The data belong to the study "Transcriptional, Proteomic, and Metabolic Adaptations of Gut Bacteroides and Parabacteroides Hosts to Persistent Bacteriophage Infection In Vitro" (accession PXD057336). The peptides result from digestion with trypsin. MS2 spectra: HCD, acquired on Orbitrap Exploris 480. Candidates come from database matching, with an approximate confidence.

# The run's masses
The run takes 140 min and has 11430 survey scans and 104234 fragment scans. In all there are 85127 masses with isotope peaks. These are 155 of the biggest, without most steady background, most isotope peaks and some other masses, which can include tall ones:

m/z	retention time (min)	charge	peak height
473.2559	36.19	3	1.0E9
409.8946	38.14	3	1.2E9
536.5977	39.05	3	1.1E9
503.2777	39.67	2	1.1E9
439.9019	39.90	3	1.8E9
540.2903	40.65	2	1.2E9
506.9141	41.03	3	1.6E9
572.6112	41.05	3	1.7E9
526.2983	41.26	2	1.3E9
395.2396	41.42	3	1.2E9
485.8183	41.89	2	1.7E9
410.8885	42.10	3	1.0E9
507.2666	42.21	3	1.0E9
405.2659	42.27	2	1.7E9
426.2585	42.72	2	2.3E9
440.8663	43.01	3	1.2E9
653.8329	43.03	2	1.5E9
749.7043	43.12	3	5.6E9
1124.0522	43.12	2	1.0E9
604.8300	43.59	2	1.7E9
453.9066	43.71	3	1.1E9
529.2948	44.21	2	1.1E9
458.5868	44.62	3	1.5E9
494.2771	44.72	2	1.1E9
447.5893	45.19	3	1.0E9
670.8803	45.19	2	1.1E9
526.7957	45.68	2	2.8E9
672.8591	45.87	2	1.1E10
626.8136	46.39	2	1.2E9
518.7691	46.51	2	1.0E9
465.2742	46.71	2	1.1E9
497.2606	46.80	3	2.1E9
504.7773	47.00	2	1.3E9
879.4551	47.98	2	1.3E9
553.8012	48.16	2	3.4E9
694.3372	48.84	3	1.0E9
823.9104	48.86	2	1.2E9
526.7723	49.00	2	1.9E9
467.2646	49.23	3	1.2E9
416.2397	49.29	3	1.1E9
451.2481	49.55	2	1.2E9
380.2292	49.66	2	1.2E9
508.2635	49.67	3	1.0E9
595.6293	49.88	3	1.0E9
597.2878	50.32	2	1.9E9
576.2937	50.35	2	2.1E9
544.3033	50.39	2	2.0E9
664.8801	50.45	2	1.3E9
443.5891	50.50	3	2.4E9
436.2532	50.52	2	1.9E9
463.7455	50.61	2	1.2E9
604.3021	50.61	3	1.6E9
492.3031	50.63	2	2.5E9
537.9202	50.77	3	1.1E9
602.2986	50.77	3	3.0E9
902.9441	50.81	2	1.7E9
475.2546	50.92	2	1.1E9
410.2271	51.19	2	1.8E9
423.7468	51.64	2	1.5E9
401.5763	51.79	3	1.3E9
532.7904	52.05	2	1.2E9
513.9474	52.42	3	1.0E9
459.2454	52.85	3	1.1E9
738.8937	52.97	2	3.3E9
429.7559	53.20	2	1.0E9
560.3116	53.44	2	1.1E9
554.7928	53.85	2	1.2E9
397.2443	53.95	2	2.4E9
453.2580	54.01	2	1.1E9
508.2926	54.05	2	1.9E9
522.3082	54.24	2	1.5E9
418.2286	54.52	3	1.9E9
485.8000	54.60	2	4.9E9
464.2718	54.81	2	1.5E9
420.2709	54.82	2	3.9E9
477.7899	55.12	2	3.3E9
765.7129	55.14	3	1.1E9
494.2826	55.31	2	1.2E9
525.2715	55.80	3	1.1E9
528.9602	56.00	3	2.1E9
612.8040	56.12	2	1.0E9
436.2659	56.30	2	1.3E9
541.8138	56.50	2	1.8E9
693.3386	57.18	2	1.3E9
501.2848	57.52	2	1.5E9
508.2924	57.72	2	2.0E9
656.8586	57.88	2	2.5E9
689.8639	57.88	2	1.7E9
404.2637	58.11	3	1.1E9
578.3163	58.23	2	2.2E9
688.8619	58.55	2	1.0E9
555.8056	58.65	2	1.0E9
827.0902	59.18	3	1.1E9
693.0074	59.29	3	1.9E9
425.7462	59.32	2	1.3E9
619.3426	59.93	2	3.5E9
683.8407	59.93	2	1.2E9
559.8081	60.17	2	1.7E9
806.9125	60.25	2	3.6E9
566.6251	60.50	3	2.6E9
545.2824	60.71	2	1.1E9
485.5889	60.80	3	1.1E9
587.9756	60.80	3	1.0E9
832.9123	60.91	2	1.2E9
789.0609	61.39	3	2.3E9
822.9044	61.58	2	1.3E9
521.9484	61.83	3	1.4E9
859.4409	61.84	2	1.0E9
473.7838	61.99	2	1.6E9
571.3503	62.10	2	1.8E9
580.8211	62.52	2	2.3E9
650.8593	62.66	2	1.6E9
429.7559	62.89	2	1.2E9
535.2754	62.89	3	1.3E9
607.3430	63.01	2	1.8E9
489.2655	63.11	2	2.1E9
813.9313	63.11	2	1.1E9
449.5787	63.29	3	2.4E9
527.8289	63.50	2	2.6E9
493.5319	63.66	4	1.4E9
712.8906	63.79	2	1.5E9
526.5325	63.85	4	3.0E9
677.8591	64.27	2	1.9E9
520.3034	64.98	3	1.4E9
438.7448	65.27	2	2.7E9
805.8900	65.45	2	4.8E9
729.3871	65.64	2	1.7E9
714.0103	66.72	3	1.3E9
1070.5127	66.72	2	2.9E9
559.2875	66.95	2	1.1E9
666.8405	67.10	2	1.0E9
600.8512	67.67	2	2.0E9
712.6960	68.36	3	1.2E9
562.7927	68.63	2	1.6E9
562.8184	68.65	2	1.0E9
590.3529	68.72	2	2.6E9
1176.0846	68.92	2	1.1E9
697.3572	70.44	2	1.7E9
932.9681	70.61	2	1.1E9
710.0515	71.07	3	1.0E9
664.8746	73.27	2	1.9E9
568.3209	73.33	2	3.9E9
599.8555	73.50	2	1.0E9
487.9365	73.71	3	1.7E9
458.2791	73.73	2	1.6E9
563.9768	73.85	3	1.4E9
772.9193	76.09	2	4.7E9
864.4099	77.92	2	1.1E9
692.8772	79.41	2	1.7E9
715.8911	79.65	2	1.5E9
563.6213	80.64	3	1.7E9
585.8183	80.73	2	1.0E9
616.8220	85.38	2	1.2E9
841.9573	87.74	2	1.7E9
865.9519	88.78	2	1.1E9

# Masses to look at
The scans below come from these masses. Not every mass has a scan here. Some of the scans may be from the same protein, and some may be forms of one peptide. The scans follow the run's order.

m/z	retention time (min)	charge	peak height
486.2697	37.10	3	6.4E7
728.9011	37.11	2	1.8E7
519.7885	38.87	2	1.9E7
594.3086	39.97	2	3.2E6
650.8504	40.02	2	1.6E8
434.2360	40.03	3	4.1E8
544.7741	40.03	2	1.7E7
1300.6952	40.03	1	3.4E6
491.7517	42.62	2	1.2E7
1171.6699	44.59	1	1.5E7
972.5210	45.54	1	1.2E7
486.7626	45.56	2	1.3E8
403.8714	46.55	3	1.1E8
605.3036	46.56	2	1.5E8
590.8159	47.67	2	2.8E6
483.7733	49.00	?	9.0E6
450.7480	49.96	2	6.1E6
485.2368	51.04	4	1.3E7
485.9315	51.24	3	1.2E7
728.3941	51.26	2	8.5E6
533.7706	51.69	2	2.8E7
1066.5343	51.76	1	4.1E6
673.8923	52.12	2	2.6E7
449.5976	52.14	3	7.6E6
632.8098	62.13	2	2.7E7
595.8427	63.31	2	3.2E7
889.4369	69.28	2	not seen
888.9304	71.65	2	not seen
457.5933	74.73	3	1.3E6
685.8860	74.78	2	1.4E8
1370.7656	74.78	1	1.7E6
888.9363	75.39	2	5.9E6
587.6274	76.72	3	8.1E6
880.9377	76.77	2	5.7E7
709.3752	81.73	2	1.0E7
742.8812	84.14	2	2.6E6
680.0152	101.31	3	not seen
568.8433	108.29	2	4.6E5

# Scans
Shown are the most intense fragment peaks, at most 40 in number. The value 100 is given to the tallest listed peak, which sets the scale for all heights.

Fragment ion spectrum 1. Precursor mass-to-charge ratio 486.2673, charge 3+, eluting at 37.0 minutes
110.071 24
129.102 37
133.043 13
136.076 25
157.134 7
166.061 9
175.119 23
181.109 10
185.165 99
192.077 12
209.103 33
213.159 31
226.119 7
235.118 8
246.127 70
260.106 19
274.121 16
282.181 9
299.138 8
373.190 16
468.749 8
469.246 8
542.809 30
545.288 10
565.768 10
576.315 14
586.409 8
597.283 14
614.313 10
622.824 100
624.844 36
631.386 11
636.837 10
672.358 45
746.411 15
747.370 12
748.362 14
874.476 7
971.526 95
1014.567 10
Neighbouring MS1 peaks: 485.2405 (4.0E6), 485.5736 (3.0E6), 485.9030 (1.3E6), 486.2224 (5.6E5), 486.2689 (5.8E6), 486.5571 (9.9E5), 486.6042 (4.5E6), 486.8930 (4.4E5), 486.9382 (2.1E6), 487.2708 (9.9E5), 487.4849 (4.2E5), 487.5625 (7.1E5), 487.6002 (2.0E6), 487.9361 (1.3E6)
Plausible peptides: {"IVC[+57.0215]IPQDKEAKR": "almost certain, 99%"}
From: Lipoprotein (DWX27_15325, A0AAQ0LQV6, Bacteroides intestinalis)
Fragment assignments:
  622.824 y10(2+)
  185.165 a2
  971.526 y8
  246.127 int C[+57.0215]I-28
  672.358 y11(2+)
  213.159 b2
  542.809 y9(2+)
  175.119 y1
  260.106 int VC[+57.0215]
  274.121 int C[+57.0215]I
  373.190 b3
  746.411 y6
  133.043 imm C(cam)
  631.386 y5
  614.313 y10-17(2+)
  469.246 b8-17(2+)
  468.749 b8-18(2+)
  226.119 int PQ
  874.476 y7

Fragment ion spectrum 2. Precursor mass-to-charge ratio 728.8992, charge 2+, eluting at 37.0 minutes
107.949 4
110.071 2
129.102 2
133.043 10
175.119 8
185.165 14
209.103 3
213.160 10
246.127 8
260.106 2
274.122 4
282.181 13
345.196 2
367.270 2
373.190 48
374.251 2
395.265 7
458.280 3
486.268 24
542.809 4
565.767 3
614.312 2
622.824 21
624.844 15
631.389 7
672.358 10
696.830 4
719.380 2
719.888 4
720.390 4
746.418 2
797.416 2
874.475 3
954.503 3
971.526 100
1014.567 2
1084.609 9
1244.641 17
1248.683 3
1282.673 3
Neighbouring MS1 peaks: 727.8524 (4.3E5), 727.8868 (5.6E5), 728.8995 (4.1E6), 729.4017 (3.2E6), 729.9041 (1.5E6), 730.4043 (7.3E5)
The same neutral mass as scan 1, in a different charge state and at about the same time. Shared peaks include scan 1's y1, y5, y6, y7, y8, y9(2+), y10(2+) and y11(2+).
Plausible peptides: {"IVC[+57.0215]IPQDKEAKR": "almost certain, 99%"}
From: Lipoprotein (DWX27_15325, A0AAQ0LQV6, Bacteroides intestinalis)
Fragment assignments:
  971.526 y8
  373.190 b3
  622.824 y10(2+)
  1244.641 y10
  185.165 a2
  213.160 b2
  133.043 imm C(cam)
  672.358 y11(2+)
  1084.609 y9
  246.127 int C[+57.0215]I-28
  175.119 y1
  631.389 y5
  720.390 prec-17(2+)
  542.809 y9(2+)
  719.888 prec-18(2+)
  274.122 int C[+57.0215]I
  954.503 b8
  874.475 y7
  1282.673 b11
  746.418 y6
  374.251 y3
  345.196 a3
  260.106 int VC[+57.0215]
  614.312 y10-17(2+)

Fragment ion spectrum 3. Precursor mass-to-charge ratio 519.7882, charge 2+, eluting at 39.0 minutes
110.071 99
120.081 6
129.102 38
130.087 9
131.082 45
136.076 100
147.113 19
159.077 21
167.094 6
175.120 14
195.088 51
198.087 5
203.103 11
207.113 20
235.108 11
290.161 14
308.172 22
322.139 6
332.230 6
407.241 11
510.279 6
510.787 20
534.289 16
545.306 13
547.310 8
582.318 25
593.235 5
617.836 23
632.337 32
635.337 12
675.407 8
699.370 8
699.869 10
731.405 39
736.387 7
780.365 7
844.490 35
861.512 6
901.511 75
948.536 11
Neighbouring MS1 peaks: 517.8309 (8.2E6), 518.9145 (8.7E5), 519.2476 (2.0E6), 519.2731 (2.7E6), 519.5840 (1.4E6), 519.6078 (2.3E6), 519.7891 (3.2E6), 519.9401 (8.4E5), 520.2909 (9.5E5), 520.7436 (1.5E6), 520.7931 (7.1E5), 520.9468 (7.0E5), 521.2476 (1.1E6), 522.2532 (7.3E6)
Plausible peptides: {"HGLVSPSSVR": "almost certain, 99%"}
From: ATP-binding protein (DWX27_14160, A0A3E4KPK1, Bacteroides intestinalis)
Fragment assignments:
  110.071 imm H
  901.511 y9
  195.088 b2
  731.405 y7
  844.490 y8
  632.337 y6
  308.172 b3
  510.787 prec-18(2+)
  290.161 b3-18
  175.120 y1
  545.306 y5
  407.241 b4
  167.094 a2
Apparently also in the isolation window: NPM[+15.9949]AYLNTTSDKGK, charge 3, m/z 519.25; its peaks: y1 147.113, y3 332.230, y5 534.289, b5 593.235, y6 635.337, y7 736.387

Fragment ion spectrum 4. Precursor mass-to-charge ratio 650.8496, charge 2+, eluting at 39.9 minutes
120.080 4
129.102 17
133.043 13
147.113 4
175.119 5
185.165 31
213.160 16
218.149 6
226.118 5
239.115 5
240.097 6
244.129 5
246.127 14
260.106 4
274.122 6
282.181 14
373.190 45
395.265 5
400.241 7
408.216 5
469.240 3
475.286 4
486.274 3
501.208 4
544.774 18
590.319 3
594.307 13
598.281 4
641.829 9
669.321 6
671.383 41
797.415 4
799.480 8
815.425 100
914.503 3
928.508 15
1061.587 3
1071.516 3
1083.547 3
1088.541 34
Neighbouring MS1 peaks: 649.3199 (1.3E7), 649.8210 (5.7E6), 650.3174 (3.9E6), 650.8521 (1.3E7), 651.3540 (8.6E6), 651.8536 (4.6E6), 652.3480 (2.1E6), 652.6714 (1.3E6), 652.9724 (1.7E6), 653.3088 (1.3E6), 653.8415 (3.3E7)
Compared with scan 1, the neutral mass is about 156.10 Da lighter. Shared peaks include scan 1's b2 and b3. Moved by the same mass, divided by the ion's charge: scan 1's y5 to 475.286 (y4 here), y6 to 590.319 (y5 here), y8 to 815.425 (y7 here), y10(2+) to 544.774 (y9(2+) here), y11(2+) to 594.307 (y10(2+) here).
Plausible peptides: {"IVC[+57.0215]IPQDKEAK": "almost certain, 99%"}
From: Lipoprotein (DWX27_15325, A0AAQ0LQV6, Bacteroides intestinalis)
Fragment assignments:
  815.425 y7
  373.190 b3
  1088.541 y9
  185.165 a2
  544.774 y9(2+)
  129.102 y1-18
  213.160 b2
  928.508 y8
  246.127 int C[+57.0215]I-28
  594.307 y10(2+)
  133.043 imm C(cam)
  669.321 int PQDKEA
  218.149 y2
  274.122 int C[+57.0215]I
  226.118 int PQ
  408.216 y7(2+)
  244.129 int DK
  475.286 y4
  260.106 int VC[+57.0215]
  797.415 y7-18
  147.113 y1
  598.281 int PQDKE
  486.274 b4
  469.240 b8-17(2+)
  1083.547 b9
  1071.516 y9-17
  590.319 y5

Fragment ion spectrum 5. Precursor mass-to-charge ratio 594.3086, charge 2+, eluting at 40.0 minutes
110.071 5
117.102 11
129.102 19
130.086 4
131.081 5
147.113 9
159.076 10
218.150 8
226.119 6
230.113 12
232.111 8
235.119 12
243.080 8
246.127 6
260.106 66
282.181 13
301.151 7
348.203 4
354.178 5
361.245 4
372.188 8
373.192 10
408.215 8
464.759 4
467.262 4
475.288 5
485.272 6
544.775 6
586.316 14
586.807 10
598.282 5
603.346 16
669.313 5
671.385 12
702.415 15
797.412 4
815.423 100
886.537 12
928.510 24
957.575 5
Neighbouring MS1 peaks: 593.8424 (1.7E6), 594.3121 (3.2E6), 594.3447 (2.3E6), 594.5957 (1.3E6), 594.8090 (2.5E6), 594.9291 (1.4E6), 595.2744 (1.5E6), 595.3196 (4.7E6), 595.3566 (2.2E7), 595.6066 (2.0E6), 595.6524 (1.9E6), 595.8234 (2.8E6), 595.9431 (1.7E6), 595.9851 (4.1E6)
Compared with scan 4, the neutral mass is about 113.08 Da lighter. The peaks in common include that scan's y1, y2, y4, y7, y7(2+), y8 and y9(2+). Moved by the same mass: scan 4's b3 to 260.106 (b2 here), b4 to 373.192 (b3 here).
Plausible peptides: {"VC[+57.0215]IPQDKEAK": "highly likely, 95%"}
From: Lipoprotein (DWX27_15325, A0AAQ0LQV6, Bacteroides intestinalis)
Fragment assignments:
  815.423 y7
  260.106 b2
  928.510 y8
  129.102 y1-18
  373.192 b3
  147.113 y1
  408.215 y7(2+)
  232.111 a2
  218.150 y2
  372.188 int QDK
  544.775 y9(2+)
  226.119 int PQ
  475.288 y4
  598.282 int PQDKE
  464.759 y8(2+)
  797.412 y7-18
  130.086 y1-17

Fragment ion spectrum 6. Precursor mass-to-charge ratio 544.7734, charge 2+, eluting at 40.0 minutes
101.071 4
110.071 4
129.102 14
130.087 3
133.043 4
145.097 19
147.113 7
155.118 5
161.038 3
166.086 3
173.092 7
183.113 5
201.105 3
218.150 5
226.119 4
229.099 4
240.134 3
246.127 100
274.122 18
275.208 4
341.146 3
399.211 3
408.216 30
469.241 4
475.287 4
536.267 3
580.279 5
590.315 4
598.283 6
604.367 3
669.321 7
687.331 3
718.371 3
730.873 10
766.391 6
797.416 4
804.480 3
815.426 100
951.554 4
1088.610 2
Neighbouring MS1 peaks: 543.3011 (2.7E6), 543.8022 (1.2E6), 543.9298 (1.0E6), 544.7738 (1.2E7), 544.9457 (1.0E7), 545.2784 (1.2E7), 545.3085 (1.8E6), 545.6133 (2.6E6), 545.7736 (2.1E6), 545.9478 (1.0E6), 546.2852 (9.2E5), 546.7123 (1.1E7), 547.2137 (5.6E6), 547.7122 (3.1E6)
Compared with scan 5, this peptide measures about 99.07 Da lighter. The peaks in common include that scan's y1, y2, y4, y7 and y7(2+). Moved by the same mass: that scan's b3 to 274.122 (b2 here).
Plausible peptides: {"C[+57.0215]IPQDKEAK": "almost certain, 99%"}
From: Lipoprotein (DWX27_15325, A0AAQ0LQV6, Bacteroides intestinalis)
Fragment assignments:
  815.426 y7
  246.127 a2
  408.216 y7(2+)
  274.122 b2
  129.102 y1-18
  147.113 y1
  669.321 int PQDKEA
  598.283 int PQDKE
  218.150 y2
  797.416 y7-18
  133.043 a1
  469.241 int PQDK
  475.287 y4
  590.315 y5
  101.071 imm Q
  226.119 int PQ
  130.087 y1-17
  341.146 int PQD
  718.371 y6
  399.211 y7-18(2+)

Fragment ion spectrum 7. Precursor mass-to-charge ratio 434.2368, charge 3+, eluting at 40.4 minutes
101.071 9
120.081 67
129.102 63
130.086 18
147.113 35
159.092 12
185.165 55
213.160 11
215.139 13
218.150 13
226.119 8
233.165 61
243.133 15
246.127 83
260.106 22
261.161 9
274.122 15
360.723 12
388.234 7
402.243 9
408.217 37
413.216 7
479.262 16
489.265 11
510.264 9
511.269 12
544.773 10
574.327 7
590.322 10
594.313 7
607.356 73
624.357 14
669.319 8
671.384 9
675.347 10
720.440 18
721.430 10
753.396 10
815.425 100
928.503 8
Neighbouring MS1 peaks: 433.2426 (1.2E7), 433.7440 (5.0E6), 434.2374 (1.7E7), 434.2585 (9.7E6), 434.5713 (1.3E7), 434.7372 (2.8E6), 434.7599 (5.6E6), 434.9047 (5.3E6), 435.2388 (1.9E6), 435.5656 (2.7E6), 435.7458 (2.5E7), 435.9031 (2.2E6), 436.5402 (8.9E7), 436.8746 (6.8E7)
The same neutral mass as scan 4, in a different charge state and at about the same time. The peaks in common include scan 4's b2, y1, y2, y7, y7(2+), y8, y9(2+) and y10(2+).
Plausible peptides: {"IVC[+57.0215]IPQDKEAK": "almost certain, 99%"}
From: Lipoprotein (DWX27_15325, A0AAQ0LQV6, Bacteroides intestinalis)
Fragment assignments:
  815.425 y7
  129.102 y1-18
  185.165 a2
  408.217 y7(2+)
  147.113 y1
  130.086 y1-17
  218.150 y2
  213.160 b2
  544.773 y9(2+)
  101.071 imm Q
  669.319 int PQDKEA
  928.503 y8
  594.313 y10(2+)

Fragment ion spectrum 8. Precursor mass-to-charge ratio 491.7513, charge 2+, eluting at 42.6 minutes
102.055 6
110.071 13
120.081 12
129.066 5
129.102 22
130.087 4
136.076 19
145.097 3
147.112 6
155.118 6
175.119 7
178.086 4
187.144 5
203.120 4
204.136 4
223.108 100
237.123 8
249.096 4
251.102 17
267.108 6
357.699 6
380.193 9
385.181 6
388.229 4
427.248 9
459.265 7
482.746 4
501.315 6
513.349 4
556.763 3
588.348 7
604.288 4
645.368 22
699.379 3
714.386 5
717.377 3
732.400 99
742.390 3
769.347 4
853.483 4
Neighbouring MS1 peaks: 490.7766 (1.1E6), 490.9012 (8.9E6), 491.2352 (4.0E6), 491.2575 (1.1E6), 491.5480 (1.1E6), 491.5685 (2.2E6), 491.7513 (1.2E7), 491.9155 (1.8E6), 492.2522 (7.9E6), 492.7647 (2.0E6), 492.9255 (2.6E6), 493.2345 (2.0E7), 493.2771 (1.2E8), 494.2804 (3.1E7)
Plausible peptides: {"SYSGSLNVR": "almost certain, 99%"}
From: Type II toxin-antitoxin system HicB family antitoxin (DWX27_04740, A0A415NE45, Bacteroides intestinalis)
Fragment assignments:
  223.108 a2
  732.400 y7
  645.368 y6
  136.076 imm Y
  251.102 b2
  175.119 y1
  588.348 y5
  501.315 y4
  357.699 y7-18(2+)
  714.386 y7-18
  388.229 y3
  482.746 prec-18(2+)

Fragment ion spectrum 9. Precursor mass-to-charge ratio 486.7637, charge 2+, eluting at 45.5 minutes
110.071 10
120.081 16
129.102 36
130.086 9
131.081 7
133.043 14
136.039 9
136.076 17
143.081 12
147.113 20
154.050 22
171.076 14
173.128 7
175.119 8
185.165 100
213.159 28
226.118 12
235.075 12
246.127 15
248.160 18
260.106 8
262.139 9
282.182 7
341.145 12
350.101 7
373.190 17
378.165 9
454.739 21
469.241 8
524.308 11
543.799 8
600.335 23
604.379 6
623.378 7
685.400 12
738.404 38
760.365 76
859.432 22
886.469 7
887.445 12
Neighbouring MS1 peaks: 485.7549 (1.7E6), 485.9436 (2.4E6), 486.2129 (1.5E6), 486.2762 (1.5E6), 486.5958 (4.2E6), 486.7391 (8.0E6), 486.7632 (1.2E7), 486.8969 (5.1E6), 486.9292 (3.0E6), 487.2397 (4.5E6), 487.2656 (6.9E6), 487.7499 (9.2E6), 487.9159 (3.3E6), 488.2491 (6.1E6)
Compared with scan 4, the neutral mass is about 328.17 Da lighter. Shared peaks include scan 4's b2, b3 and y1. Shifted by that mass: that scan's y5 to 262.139 (y2 here), y8 to 600.335 (y5 here), y9 to 760.365 (y6 here).
Plausible peptides: {"IVC[+57.0215]IPQDK": "almost certain, 99%"}
From: Lipoprotein (DWX27_15325, A0AAQ0LQV6, Bacteroides intestinalis)
Fragment assignments:
  185.165 a2
  760.365 y6
  129.102 y1-18
  213.159 b2
  600.335 y5
  859.432 y7
  147.113 y1
  373.190 b3
  133.043 imm C(cam)
  226.118 int PQ
  341.145 int PQD
  130.086 y1-17
  262.139 y2
  260.106 int VC[+57.0215]
  469.241 y4-18
Apparently also in the isolation window: SM[+15.9949]DVYITK, charge 2, m/z 486.74; its peaks: b2 235.075, y2 248.160, b3 350.101, y4 524.308, y5 623.378, y6 738.404

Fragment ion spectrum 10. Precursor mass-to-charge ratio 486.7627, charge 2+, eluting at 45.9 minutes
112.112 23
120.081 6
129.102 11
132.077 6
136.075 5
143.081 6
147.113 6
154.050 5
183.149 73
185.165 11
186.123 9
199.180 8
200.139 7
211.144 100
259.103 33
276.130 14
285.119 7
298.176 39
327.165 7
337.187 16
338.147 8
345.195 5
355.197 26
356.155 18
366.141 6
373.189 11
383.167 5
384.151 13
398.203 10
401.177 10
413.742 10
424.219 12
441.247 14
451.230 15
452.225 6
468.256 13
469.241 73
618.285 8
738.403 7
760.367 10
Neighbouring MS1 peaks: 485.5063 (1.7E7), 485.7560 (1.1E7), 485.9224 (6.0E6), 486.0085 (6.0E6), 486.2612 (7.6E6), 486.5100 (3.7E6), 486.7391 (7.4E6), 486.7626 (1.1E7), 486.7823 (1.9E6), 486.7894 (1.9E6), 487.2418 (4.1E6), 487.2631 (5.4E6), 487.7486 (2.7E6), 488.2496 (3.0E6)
Same precursor as scan 9 and at about the same time. Recurring here: that scan's b3, y1 and y6.
Plausible peptides: {"IVC[+57.0215]IPQDK": "highly likely, 90%"}
From: Lipoprotein (DWX27_15325, A0AAQ0LQV6, Bacteroides intestinalis)
Fragment assignments:
  469.241 y4-18
  468.256 b4-18
  373.189 b3
  185.165 a2
  129.102 y1-18
  760.367 y6
  147.113 y1
  345.195 a3

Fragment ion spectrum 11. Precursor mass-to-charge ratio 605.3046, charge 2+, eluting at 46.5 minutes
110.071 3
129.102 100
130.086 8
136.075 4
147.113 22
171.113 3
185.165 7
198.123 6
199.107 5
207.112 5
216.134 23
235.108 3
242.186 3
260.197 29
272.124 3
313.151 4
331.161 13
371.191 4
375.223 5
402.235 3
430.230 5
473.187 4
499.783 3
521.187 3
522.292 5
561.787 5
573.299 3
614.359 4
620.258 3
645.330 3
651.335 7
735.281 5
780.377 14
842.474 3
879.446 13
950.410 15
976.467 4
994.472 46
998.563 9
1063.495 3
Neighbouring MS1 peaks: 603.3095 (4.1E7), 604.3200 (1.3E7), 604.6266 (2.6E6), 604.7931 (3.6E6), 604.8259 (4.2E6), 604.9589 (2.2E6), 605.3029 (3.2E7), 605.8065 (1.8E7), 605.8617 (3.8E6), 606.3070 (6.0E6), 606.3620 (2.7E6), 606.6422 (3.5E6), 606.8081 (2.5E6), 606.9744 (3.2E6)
Plausible peptides: {"SKDVEEFDIK": "almost certain, 99%"}
From: Lipoprotein (DWX27_15325, A0AAQ0LQV6, Bacteroides intestinalis)
Fragment assignments:
  129.102 y1-18
  994.472 y8
  260.197 y2
  216.134 b2
  147.113 y1
  950.410 b8
  780.377 y6
  879.446 y7
  331.161 b3
  130.086 y1-17
  651.335 y5
  198.123 b2-18
  522.292 y4
  375.223 y3
  561.787 y9(2+)
  199.107 b2-17
  430.230 b4
  976.467 y8-18
  473.187 int DVEE
  313.151 b3-18
  402.235 a4
  1063.495 b9
  521.187 int EEFD
  242.186 y2-18

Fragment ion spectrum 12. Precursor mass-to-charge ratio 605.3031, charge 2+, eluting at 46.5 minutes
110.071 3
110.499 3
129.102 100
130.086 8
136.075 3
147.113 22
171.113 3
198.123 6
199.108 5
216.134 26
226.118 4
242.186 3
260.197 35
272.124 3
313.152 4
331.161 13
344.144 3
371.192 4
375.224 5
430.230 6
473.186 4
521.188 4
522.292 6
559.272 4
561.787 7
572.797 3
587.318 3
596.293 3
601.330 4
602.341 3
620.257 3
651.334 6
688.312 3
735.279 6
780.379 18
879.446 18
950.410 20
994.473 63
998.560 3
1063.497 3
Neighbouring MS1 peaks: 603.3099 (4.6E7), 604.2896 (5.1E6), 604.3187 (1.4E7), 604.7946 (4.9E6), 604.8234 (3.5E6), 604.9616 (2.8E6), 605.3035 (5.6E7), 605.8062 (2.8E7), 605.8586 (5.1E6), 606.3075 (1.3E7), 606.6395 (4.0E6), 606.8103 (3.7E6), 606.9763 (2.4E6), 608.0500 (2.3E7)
The same precursor as scan 11 and at about the same time. The peaks in common include that scan's y2, y3, y4, y5, y6, y7, y8 and y9(2+).
Plausible peptides: {"SKDVEEFDIK": "almost certain, 99%"}
From: Lipoprotein (DWX27_15325, A0AAQ0LQV6, Bacteroides intestinalis)
Fragment assignments:
  129.102 y1-18
  994.473 y8
  260.197 y2
  216.134 b2
  147.113 y1
  950.410 b8
  879.446 y7
  780.379 y6
  331.161 b3
  130.086 y1-17
  561.787 y9(2+)
  651.334 y5
  198.123 b2-18
  522.292 y4
  430.230 b4
  199.108 b2-17
  375.224 y3
  473.186 int DVEE
  313.152 b3-18
  559.272 b5
  521.188 int EEFD
  596.293 prec-18(2+)
  344.144 int DVE
  1063.497 b9
  242.186 y2-18
  688.312 b6

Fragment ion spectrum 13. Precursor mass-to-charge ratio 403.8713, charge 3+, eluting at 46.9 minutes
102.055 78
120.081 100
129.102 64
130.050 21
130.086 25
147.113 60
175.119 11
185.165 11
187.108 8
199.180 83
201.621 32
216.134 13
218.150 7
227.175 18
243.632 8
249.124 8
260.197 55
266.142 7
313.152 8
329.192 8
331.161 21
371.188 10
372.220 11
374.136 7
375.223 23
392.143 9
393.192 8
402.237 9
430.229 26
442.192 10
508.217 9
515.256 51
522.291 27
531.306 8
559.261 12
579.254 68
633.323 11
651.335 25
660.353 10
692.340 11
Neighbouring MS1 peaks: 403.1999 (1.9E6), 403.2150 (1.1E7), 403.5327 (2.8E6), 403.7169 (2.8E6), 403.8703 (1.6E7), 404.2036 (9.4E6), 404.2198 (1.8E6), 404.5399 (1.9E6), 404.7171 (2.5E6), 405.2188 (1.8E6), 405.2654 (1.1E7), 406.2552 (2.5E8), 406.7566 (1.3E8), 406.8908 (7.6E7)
Same neutral mass as scan 12, in a different charge state and at about the same time. Recurring here: scan 12's b2, b3, b4, y1, y2, y3, y4 and y5.
Plausible peptides: {"SKDVEEFDIK": "almost certain, 99%"}
From: Lipoprotein (DWX27_15325, A0AAQ0LQV6, Bacteroides intestinalis)
Fragment assignments:
  120.081 imm F
  102.055 imm E
  129.102 y1-18
  147.113 y1
  260.197 y2
  522.291 y4
  430.229 b4
  651.335 y5
  130.086 y1-17
  375.223 y3
  331.161 b3
  216.134 b2
  633.323 y5-18
  402.237 a4
  392.143 int EFD
  313.152 b3-18
  374.136 int EFD-18

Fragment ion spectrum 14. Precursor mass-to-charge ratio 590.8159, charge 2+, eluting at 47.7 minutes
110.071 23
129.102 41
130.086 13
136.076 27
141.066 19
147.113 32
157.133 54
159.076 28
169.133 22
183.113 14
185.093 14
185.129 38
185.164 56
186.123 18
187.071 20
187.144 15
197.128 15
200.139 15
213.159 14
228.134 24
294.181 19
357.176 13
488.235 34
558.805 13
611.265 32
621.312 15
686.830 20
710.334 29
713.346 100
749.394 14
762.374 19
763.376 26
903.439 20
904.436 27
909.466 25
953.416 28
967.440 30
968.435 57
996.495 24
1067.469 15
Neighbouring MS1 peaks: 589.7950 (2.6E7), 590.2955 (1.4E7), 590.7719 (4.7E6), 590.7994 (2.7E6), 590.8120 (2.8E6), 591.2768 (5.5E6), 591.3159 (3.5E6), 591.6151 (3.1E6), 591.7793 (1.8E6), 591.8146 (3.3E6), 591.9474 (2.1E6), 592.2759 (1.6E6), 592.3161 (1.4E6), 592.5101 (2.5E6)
Plausible peptides: {"AISPVPQPEDK": "almost certain, 99%"}
From: NigD-like C-terminal domain-containing protein (DWX27_19670, A0AAQ0LPI5, Bacteroides intestinalis)
Fragment assignments:
  713.346 y6
  157.133 a2
  129.102 y1-18
  185.129 b2
  488.235 y4
  147.113 y1
  909.466 y8
  996.495 y9
  294.181 int PVP
  357.176 y6(2+)
  130.086 y1-17

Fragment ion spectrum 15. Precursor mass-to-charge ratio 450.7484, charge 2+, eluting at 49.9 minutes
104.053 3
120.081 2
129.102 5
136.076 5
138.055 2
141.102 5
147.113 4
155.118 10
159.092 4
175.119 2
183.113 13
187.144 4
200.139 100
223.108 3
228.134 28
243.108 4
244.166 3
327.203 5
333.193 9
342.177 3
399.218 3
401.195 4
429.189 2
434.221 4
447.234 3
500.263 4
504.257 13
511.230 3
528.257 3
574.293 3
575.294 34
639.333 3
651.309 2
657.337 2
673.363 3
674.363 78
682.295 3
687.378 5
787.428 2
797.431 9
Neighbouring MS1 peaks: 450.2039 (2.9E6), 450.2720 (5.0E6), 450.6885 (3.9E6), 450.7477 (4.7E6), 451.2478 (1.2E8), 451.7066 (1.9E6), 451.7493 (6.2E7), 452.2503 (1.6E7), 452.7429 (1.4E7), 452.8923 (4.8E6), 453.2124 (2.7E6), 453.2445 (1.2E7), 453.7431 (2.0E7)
Plausible peptides: no confident match
Several fragments fit a peptide of similar m/z: NIVAGNWK, charge 2, m/z 451.25; its peaks: y1 147.113, b2 228.134, b3 327.203, y2 333.193, y3 447.234, y4 504.257, y5 575.294, y6 674.363

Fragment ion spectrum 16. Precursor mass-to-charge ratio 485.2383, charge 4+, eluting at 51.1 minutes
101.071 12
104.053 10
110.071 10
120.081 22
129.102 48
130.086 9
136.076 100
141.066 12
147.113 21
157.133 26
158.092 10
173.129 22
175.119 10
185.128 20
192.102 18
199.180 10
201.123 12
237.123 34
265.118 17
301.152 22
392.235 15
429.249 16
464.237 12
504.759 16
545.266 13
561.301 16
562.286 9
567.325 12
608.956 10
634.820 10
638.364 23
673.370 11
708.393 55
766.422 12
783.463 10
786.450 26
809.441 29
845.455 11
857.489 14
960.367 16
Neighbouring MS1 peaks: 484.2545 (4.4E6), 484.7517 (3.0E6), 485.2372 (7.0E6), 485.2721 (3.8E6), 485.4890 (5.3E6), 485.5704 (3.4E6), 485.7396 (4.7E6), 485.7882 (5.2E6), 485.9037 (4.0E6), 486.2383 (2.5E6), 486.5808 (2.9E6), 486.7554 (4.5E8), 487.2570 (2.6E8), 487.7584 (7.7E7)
Plausible peptides: {"LSLYHDDGGDVQAYTKR": "highly likely, 90%"}
From: NigD-like C-terminal domain-containing protein (DWX27_19670, A0AAQ0LPI5, Bacteroides intestinalis)
Fragment assignments:
  136.076 imm Y
  638.364 y5
  173.129 a2
  766.422 y6
  567.325 y4
  201.123 b2
  101.071 imm Q
  608.956 y16(3+)
  110.071 imm H
  175.119 y1
  158.092 y1-17

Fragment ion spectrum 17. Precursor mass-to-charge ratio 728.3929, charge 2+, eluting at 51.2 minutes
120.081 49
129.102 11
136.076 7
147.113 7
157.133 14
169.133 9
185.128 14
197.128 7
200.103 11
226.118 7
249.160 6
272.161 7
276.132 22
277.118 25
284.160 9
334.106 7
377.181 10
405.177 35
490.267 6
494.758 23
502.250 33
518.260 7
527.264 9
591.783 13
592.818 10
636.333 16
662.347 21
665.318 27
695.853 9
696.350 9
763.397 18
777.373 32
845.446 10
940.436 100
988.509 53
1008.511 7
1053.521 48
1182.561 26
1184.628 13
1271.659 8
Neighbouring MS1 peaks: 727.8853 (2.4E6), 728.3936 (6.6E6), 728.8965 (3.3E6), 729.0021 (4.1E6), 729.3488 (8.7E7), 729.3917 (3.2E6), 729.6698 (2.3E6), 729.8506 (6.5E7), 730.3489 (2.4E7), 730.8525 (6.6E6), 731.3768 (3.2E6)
Relative to scan 14, this peptide measures about 275.15 Da heavier. Recurring here: that scan's b2 and y1. Moved by the same mass, divided by the ion's charge: scan 14's y4 to 763.397 (y6 here), y6 to 988.509 (y8 here), y6(2+) to 494.758 (y8(2+) here), y8 to 1184.628 (y10 here), y9 to 1271.659 (y11 here).
Plausible peptides: {"AISPVPQPEDKFK": "highly likely, 90%"}
From: NigD-like C-terminal domain-containing protein (DWX27_19670, A0AAQ0LPI5, Bacteroides intestinalis)
Fragment assignments:
  988.509 y8
  120.081 imm F
  494.758 y8(2+)
  763.397 y6
  636.333 y11(2+)
  185.128 b2
  157.133 a2
  1184.628 y10
  129.102 y1-18
  592.818 y10(2+)
  284.160 int SPV
  1271.659 y11
  272.161 b3
  147.113 y1
Apparently also in the isolation window: GAFEIYDTEREK, charge 2, m/z 729.35; its peaks: b3 276.132, b4 405.177, b5 518.260, y5 662.347, y6 777.373, y7 940.436, y8 1053.521, y9 1182.561

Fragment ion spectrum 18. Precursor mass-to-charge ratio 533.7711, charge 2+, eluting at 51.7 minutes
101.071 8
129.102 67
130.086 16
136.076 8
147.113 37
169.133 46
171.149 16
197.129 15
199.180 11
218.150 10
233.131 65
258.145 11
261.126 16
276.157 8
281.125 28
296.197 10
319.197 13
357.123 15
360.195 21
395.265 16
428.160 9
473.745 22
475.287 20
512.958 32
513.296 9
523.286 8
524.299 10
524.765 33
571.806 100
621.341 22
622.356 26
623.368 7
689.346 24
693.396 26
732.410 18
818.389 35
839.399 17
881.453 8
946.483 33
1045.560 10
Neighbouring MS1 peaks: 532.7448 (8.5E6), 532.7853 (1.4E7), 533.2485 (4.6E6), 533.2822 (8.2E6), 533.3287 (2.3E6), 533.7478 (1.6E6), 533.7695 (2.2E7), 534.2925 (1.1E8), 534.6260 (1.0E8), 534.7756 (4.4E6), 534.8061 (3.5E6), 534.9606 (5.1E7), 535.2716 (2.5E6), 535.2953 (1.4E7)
Plausible peptides: {"QGGMAFGVTAK": "almost certain, 99%"}
From: Dihydroorotate dehydrogenase (pyrD, A0A415MZT8, Bacteroides intestinalis)
Fragment assignments:
  129.102 y1-18
  147.113 y1
  524.765 prec-18(2+)
  693.396 y7
  622.356 y6
  475.287 y5
  130.086 y1-17
  357.123 b4-17
  319.197 y3
  258.145 int GVT
  218.150 y2
  428.160 b5-17
  881.453 y9
  101.071 a1
Apparently also in the isolation window: M[+15.9949]IVVPVKEGENIEK, charge 3, m/z 534.29; its peaks: b2 261.126, y2 276.157, b3 360.195, y6 689.346, y7 818.389, y8 946.483

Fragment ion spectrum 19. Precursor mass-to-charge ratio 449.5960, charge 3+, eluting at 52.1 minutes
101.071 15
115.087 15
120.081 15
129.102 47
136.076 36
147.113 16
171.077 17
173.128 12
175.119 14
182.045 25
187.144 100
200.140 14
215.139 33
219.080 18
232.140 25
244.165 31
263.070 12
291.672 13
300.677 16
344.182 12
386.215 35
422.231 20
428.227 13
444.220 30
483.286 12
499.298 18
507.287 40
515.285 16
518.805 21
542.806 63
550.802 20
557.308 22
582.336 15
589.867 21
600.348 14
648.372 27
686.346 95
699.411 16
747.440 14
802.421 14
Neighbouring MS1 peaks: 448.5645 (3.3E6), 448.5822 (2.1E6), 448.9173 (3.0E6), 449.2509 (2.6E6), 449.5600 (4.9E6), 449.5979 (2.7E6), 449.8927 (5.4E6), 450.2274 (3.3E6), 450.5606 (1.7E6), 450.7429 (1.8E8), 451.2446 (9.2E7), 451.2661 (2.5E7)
Plausible peptides: {"RTQITVYLQPK": "almost certain, 99%"}
From: Lipoprotein (DWX27_15325, A0AAQ0LQV6, Bacteroides intestinalis)
Fragment assignments:
  129.102 y1-18
  136.076 imm Y
  386.215 b3
  244.165 y2
  648.372 y5
  499.298 b4
  147.113 y1
  699.411 b6
  300.677 b5(2+)
  582.336 b5-18
  101.071 imm Q
  747.440 y6
  600.348 b5
  291.672 b5-18(2+)

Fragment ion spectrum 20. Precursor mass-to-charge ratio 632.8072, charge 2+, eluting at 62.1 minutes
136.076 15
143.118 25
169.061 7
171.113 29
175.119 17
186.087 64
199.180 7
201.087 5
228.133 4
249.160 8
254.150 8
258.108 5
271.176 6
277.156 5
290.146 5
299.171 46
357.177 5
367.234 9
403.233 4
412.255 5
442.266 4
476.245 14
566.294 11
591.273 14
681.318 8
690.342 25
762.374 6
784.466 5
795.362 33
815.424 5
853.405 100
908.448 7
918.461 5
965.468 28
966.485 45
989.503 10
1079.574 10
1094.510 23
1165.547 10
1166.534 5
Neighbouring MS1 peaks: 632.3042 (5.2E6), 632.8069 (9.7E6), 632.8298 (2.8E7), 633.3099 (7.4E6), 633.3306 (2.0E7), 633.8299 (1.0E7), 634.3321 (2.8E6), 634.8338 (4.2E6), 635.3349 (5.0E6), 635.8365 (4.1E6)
Plausible peptides: {"VAEGINDYLDR": "highly likely, 90%"}
From: Dihydroorotate dehydrogenase (pyrD, A0A415MZT8, Bacteroides intestinalis)
Fragment assignments:
  795.362 y6
  171.113 b2
  965.468 y8
  143.118 a2
  1094.510 y9
  175.119 y1
  136.076 imm Y
  566.294 y4
  1165.547 y10
  681.318 y5
  908.448 y7
  258.108 int AEG
  290.146 y2
  357.177 b4
  403.233 y3
Apparently also in the isolation window: ANLIYVDATER, charge 2, m/z 632.83; its peaks: b2 186.087, b3 299.171, b4 412.255, y4 476.245, y5 591.273, y6 690.342, y7 853.405, y8 966.485, y9 1079.574

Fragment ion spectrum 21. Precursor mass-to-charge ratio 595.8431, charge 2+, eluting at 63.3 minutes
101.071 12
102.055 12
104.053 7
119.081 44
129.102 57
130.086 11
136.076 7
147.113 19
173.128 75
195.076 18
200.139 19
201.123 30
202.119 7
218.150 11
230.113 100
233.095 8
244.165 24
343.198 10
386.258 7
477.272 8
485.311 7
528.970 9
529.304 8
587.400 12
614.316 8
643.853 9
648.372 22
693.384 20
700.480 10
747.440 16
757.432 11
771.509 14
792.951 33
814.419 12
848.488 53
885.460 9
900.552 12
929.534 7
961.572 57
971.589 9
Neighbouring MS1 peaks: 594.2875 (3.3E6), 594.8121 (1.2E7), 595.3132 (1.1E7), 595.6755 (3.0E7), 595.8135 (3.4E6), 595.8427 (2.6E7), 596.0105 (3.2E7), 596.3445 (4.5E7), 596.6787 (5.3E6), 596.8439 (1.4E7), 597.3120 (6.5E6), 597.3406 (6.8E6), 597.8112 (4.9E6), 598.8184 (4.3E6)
Relative to scan 19, the neutral mass is about 156.09 Da lighter. Recurring here: scan 19's y1, y2, y5 and y6. Shifted by that mass: that scan's b3 to 230.113 (b2 here), b4 to 343.198 (b3 here).
Plausible peptides: {"TQITVYLQPK": "almost certain, 99%"}
From: Lipoprotein (DWX27_15325, A0AAQ0LQV6, Bacteroides intestinalis)
Fragment assignments:
  230.113 b2
  173.128 int TV-28
  129.102 y1-18
  961.572 y8
  848.488 y7
  201.123 int TV
  244.165 y2
  648.372 y5
  147.113 y1
  747.440 y6
  101.071 imm Q
  130.086 y1-17
  343.198 b3
  477.272 int ITVY
  202.119 a2
  485.311 y4
  136.076 imm Y

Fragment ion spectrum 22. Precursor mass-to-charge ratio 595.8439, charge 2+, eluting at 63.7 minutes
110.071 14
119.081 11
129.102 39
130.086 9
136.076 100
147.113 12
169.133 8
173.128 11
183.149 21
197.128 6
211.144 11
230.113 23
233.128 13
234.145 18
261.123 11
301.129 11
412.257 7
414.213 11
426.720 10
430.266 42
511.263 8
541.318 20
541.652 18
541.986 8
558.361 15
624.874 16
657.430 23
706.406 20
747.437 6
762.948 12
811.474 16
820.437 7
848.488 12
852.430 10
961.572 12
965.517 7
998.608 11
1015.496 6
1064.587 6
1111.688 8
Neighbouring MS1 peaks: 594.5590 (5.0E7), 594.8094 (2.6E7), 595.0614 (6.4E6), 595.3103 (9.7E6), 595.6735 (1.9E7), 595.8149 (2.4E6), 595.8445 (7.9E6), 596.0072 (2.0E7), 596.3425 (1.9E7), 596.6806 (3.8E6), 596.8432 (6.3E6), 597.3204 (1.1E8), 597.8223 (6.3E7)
Same precursor as scan 21 and at about the same time. Recurring here: that scan's b2, y1, y6, y7 and y8.
Plausible peptides: {"TQITVYLQPK": "highly likely, 90%"}
From: Lipoprotein (DWX27_15325, A0AAQ0LQV6, Bacteroides intestinalis)
Fragment assignments:
  136.076 imm Y
  129.102 y1-18
  230.113 b2
  147.113 y1
  961.572 y8
  848.488 y7
  130.086 y1-17
  747.437 y6

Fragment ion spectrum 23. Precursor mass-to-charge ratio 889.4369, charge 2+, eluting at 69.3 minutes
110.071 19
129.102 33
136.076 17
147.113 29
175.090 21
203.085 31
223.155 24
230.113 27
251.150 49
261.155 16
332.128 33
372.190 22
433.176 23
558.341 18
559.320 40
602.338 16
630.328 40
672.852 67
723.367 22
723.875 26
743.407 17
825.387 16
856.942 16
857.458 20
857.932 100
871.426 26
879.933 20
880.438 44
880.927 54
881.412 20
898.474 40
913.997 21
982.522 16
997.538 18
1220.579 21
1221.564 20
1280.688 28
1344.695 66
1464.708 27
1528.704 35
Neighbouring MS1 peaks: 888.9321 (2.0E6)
Plausible peptides: {"MAETPSGM[+15.9949]LNAVGLQNK as its M+1 isotope": "highly likely, 90%"}
From: Dihydroorotate dehydrogenase (pyrD, A0A415MZT8, Bacteroides intestinalis)
Fragment assignments:
  672.852 y13(2+)
  1344.695 y13
  880.438 prec-18(2+) iso1
  559.320 y5
  332.128 b3
  129.102 y1-18
  203.085 b2
  147.113 y1
  433.176 b4
  372.190 y3-17
  175.090 a2
  879.933 prec-18(2+)
  261.155 y2

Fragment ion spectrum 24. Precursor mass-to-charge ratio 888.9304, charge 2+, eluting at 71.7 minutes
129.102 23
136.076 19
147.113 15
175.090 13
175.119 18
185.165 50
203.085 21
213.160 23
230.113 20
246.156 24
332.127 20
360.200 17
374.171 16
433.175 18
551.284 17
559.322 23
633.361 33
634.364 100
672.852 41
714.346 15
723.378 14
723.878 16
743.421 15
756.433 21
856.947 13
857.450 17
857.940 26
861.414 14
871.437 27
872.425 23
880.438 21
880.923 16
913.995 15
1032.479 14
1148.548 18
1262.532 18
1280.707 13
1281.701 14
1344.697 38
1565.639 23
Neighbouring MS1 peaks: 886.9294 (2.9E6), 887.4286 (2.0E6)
Plausible peptides: {"MAETPSGM[+15.9949]LNAVGLQNK": "highly likely, 90%"}
From: Dihydroorotate dehydrogenase (pyrD, A0A415MZT8, Bacteroides intestinalis)
Fragment assignments:
  672.852 y13(2+)
  1344.697 y13
  559.322 y5
  129.102 y1-18
  203.085 b2
  332.127 b3
  433.175 b4
  723.878 y14(2+) iso1
  147.113 y1
  723.378 y14(2+)
  175.090 a2

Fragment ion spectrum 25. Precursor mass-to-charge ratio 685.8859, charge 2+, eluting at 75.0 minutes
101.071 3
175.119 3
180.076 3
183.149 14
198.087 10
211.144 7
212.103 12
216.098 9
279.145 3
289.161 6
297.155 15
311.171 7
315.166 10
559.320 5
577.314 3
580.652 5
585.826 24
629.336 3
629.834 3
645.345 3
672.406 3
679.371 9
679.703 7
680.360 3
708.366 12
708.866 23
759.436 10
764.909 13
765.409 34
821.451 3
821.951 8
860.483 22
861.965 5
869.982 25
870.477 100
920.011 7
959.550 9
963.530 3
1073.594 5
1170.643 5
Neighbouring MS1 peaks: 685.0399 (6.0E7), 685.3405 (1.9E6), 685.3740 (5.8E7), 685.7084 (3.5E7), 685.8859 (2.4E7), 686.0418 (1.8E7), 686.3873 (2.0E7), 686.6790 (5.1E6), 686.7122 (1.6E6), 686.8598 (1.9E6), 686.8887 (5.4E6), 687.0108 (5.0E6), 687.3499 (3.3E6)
Plausible peptides: {"LSPNVTSIAEIAR": "almost certain, 99%"}
From: Dihydroorotate dehydrogenase (pyrD, A0A415MZT8, Bacteroides intestinalis)
Fragment assignments:
  585.826 y11(2+)
  860.483 y8
  297.155 int NVT-18
  315.166 int NVT
  759.436 y7
  959.550 y9
  311.171 int PNV
  1073.594 y10
  559.320 y5
  1170.643 y11
  672.406 y6
  175.119 y1
  577.314 y11-17(2+)

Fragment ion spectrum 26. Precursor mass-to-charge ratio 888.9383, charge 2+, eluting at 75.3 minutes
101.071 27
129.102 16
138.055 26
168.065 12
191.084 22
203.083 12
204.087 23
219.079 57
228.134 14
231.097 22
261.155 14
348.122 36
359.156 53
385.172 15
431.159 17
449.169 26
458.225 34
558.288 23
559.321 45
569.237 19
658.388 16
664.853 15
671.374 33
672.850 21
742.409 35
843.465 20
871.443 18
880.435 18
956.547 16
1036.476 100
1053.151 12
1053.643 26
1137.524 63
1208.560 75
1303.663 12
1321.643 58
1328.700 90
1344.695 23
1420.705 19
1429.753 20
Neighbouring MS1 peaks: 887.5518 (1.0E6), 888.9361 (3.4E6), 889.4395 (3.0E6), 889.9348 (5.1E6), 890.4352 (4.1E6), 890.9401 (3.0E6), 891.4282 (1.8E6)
Plausible peptides: {"M[+15.9949]AETPSGMLNAVGLQNK": "almost certain, 99%"}
From: Dihydroorotate dehydrogenase (pyrD, A0A415MZT8, Bacteroides intestinalis)
Fragment assignments:
  1328.700 y13
  219.079 b2
  559.321 y5
  348.122 b3
  101.071 imm Q
  449.169 b4
  191.084 a2
  1429.753 y14
  843.465 y8
  431.159 b4-18
  129.102 y1-18
  658.388 y6
  956.547 y9
  385.172 b4-64
  664.853 y13(2+)
  228.134 int AVG
  261.155 y2

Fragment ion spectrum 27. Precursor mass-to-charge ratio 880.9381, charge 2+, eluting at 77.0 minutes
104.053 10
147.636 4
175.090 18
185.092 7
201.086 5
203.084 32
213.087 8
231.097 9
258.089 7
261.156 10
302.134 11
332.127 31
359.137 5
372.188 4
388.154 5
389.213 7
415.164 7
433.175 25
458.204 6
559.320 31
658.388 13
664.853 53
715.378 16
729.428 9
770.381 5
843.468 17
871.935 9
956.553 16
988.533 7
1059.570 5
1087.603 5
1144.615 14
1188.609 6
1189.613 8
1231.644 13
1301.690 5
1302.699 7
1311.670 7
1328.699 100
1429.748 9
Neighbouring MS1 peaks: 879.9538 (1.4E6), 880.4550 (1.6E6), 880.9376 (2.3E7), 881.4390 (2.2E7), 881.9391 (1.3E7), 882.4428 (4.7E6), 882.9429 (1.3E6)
Compared with scan 24, this peptide measures about 15.98 Da lighter. Recurring here: scan 24's b2, b3, b4 and y5. Moved by the same mass, divided by the ion's charge: scan 24's y13 to 1328.699, y13(2+) to 664.853, y14(2+) to 715.378.
Plausible peptides: {"MAETPSGMLNAVGLQNK": "almost certain, 99%"}
From: Dihydroorotate dehydrogenase (pyrD, A0A415MZT8, Bacteroides intestinalis)
Fragment assignments:
  1328.699 y13
  664.853 y13(2+)
  203.084 b2
  559.320 y5
  332.127 b3
  433.175 b4
  175.090 a2
  843.468 y8
  956.553 y9
  715.378 y14(2+)
  1144.615 y11
  658.388 y6
  1231.644 y12
  302.134 int AET
  104.053 imm M
  261.156 y2
  231.097 int ET
  729.428 y7
  1429.748 y14
  871.935 prec-18(2+)
  213.087 int ET-18
  185.092 int PS
  1311.670 y13-17
  415.164 b4-18
  389.213 y3
  201.086 int AE
  372.188 y3-17

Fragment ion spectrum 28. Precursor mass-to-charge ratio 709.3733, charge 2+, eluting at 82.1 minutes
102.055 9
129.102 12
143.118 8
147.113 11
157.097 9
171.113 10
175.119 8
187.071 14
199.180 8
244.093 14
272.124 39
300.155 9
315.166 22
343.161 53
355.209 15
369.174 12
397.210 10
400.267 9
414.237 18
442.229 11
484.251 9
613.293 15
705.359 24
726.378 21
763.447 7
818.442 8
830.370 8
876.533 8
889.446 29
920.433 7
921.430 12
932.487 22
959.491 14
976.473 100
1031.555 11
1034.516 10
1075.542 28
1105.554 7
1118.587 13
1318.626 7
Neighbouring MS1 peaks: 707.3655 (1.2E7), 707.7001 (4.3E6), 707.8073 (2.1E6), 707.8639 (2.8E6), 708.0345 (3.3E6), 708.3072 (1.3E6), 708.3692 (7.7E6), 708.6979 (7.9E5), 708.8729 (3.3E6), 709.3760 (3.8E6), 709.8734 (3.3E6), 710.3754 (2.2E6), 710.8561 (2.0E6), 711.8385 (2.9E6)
Plausible peptides: {"ADLSVNIGELQMK": "almost certain, 99%"}
From: Dihydroorotate dehydrogenase (pyrD, A0A415MZT8, Bacteroides intestinalis)
Fragment assignments:
  705.359 y6
  932.487 y8
  187.071 b2
  1118.587 y10
  129.102 y1-18
  369.174 b4-18
  1031.555 y9
  147.113 y1
  102.055 imm E
  300.155 b3
  818.442 y7

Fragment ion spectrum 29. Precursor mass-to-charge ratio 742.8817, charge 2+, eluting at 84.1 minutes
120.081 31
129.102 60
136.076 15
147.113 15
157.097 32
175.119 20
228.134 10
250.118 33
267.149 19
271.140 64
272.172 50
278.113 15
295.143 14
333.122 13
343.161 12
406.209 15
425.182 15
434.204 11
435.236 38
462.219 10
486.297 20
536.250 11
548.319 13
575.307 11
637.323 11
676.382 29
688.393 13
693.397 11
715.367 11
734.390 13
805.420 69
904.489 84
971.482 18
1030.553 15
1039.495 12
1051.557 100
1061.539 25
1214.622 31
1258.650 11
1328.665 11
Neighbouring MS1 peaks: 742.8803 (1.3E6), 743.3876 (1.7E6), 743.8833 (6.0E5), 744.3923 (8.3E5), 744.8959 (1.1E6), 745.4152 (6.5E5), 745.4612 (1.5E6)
Plausible peptides: {"GVNYFVEQIYPR": "almost certain, 99%"}
From: Dihydroorotate dehydrogenase (pyrD, A0A415MZT8, Bacteroides intestinalis)
Fragment assignments:
  1051.557 y8
  904.489 y7
  805.420 y6
  271.140 b3
  129.102 a2
  272.172 y2
  435.236 y3
  250.118 int NY-28
  157.097 b2
  1214.622 y9
  120.081 imm F
  676.382 y5
  175.119 y1
  278.113 int NY
  406.209 a4
  425.182 int NYF
  136.076 imm Y
  548.319 y4
  1328.665 y10
  434.204 b4
Apparently also in the isolation window: LNDLDNIILGEEK, charge 2, m/z 743.39; its peaks: y1 147.113, b2 228.134, b3 343.161, y4 462.219, y5 575.307, y6 688.393, y11 1258.650

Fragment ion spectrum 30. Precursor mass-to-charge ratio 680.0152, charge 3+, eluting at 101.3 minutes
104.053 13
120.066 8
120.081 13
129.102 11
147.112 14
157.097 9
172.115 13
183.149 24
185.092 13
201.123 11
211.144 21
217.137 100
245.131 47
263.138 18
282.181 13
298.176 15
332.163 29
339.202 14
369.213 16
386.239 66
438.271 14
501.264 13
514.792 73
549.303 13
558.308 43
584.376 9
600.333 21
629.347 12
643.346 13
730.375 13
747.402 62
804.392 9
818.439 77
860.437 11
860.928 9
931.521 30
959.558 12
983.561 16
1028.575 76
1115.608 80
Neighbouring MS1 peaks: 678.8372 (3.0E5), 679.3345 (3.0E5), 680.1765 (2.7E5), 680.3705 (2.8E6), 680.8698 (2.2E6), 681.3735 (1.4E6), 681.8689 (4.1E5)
Plausible peptides: unidentified
Several fragments fit a peptide of similar m/z: MISPLAFVDPAAK, charge 2, m/z 680.37; its peaks: y1 147.112, b2 245.131, b3 332.163, y4 386.239, y5 501.264, y6 600.333, y7 747.402, y8 818.439, y9 931.521, y10 1028.575, y11 1115.608

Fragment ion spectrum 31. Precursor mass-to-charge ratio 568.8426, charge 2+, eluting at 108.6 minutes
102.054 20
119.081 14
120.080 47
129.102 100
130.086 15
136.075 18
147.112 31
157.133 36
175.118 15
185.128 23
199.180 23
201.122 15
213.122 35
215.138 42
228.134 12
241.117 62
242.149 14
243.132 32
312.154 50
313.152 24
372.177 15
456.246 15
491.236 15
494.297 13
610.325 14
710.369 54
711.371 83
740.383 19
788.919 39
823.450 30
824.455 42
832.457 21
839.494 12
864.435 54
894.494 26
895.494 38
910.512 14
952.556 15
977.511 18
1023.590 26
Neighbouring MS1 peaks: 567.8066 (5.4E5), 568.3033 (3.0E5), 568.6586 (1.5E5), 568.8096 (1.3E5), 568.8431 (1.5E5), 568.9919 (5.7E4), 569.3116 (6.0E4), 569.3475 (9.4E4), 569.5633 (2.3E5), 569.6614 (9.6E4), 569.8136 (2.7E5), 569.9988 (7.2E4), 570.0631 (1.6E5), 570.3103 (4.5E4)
Plausible peptides: none found

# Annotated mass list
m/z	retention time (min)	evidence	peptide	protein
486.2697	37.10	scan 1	IVC[+57.0215]IPQDKEAKR	Lipoprotein (A0AAQ0LQV6)
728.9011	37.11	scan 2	IVC[+57.0215]IPQDKEAKR	Lipoprotein (A0AAQ0LQV6)
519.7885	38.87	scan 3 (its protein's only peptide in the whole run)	HGLVSPSSVR	ATP-binding protein (A0A3E4KPK1) (rests on one peptide)
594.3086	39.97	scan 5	VC[+57.0215]IPQDKEAK	Lipoprotein (A0AAQ0LQV6)
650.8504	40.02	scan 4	IVC[+57.0215]IPQDKEAK	Lipoprotein (A0AAQ0LQV6)
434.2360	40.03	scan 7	IVC[+57.0215]IPQDKEAK	Lipoprotein (A0AAQ0LQV6)
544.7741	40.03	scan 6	C[+57.0215]IPQDKEAK	Lipoprotein (A0AAQ0LQV6)
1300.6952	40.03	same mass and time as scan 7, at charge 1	IVC[+57.0215]IPQDKEAK	Lipoprotein (A0AAQ0LQV6)
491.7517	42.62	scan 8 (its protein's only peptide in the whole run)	SYSGSLNVR	Type II toxin-antitoxin system HicB family antitoxin (A0A415NE45) (rests on one peptide)
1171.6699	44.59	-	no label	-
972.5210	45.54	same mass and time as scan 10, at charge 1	IVC[+57.0215]IPQDK	Lipoprotein (A0AAQ0LQV6)
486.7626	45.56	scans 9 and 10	IVC[+57.0215]IPQDK	Lipoprotein (A0AAQ0LQV6)
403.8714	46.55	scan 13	SKDVEEFDIK	Lipoprotein (A0AAQ0LQV6)
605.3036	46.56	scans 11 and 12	SKDVEEFDIK	Lipoprotein (A0AAQ0LQV6)
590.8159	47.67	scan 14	AISPVPQPEDK	NigD-like C-terminal domain-containing protein (A0AAQ0LPI5)
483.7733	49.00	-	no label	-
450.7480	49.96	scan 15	no label	-
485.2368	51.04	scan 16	LSLYHDDGGDVQAYTKR	NigD-like C-terminal domain-containing protein (A0AAQ0LPI5)
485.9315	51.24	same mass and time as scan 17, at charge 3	AISPVPQPEDKFK	NigD-like C-terminal domain-containing protein (A0AAQ0LPI5)
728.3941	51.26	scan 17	AISPVPQPEDKFK	NigD-like C-terminal domain-containing protein (A0AAQ0LPI5)
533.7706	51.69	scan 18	QGGMAFGVTAK	pyrD
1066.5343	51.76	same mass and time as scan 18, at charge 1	QGGMAFGVTAK	pyrD
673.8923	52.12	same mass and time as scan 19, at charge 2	RTQITVYLQPK	Lipoprotein (A0AAQ0LQV6)
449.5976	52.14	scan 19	RTQITVYLQPK	Lipoprotein (A0AAQ0LQV6)
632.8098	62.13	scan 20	VAEGINDYLDR	pyrD
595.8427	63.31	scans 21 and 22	TQITVYLQPK	Lipoprotein (A0AAQ0LQV6)
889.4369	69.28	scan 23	MAETPSGM[+15.9949]LNAVGLQNK as its M+1 isotope	pyrD
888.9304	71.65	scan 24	MAETPSGM[+15.9949]LNAVGLQNK	pyrD
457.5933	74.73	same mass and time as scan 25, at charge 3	LSPNVTSIAEIAR	pyrD
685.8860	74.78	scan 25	LSPNVTSIAEIAR	pyrD
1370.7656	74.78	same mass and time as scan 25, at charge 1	LSPNVTSIAEIAR	pyrD
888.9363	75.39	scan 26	M[+15.9949]AETPSGMLNAVGLQNK	pyrD
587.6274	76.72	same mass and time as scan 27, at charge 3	MAETPSGMLNAVGLQNK	pyrD
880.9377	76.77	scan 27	MAETPSGMLNAVGLQNK	pyrD
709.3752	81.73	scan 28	ADLSVNIGELQMK	pyrD
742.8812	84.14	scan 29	GVNYFVEQIYPR	pyrD
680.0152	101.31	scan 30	no label	-
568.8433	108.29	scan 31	no label	-

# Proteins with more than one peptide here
- Scans 1, 2, 4, 5, 6, 7, 9, 10, 11, 12, 13, 19, 21 and 22: 8 peptides of Lipoprotein (DWX27_15325, A0AAQ0LQV6, Bacteroides intestinalis). These scans cover residues 47-56 and 118-139 of its 139 residues.
- Scans 14, 16 and 17: 3 peptides of NigD-like C-terminal domain-containing protein (DWX27_19670, A0AAQ0LPI5, Bacteroides intestinalis). These scans cover residues 105-117 and 172-188 of its 229 residues.
- Scans 18, 20, 23, 24, 25, 26, 27, 28 and 29: 6 peptides of Dihydroorotate dehydrogenase (pyrD, A0A415MZT8, Bacteroides intestinalis). These scans cover residues 2-14, 60-88, 135-145, 166-178 and 278-288 of its 303 residues.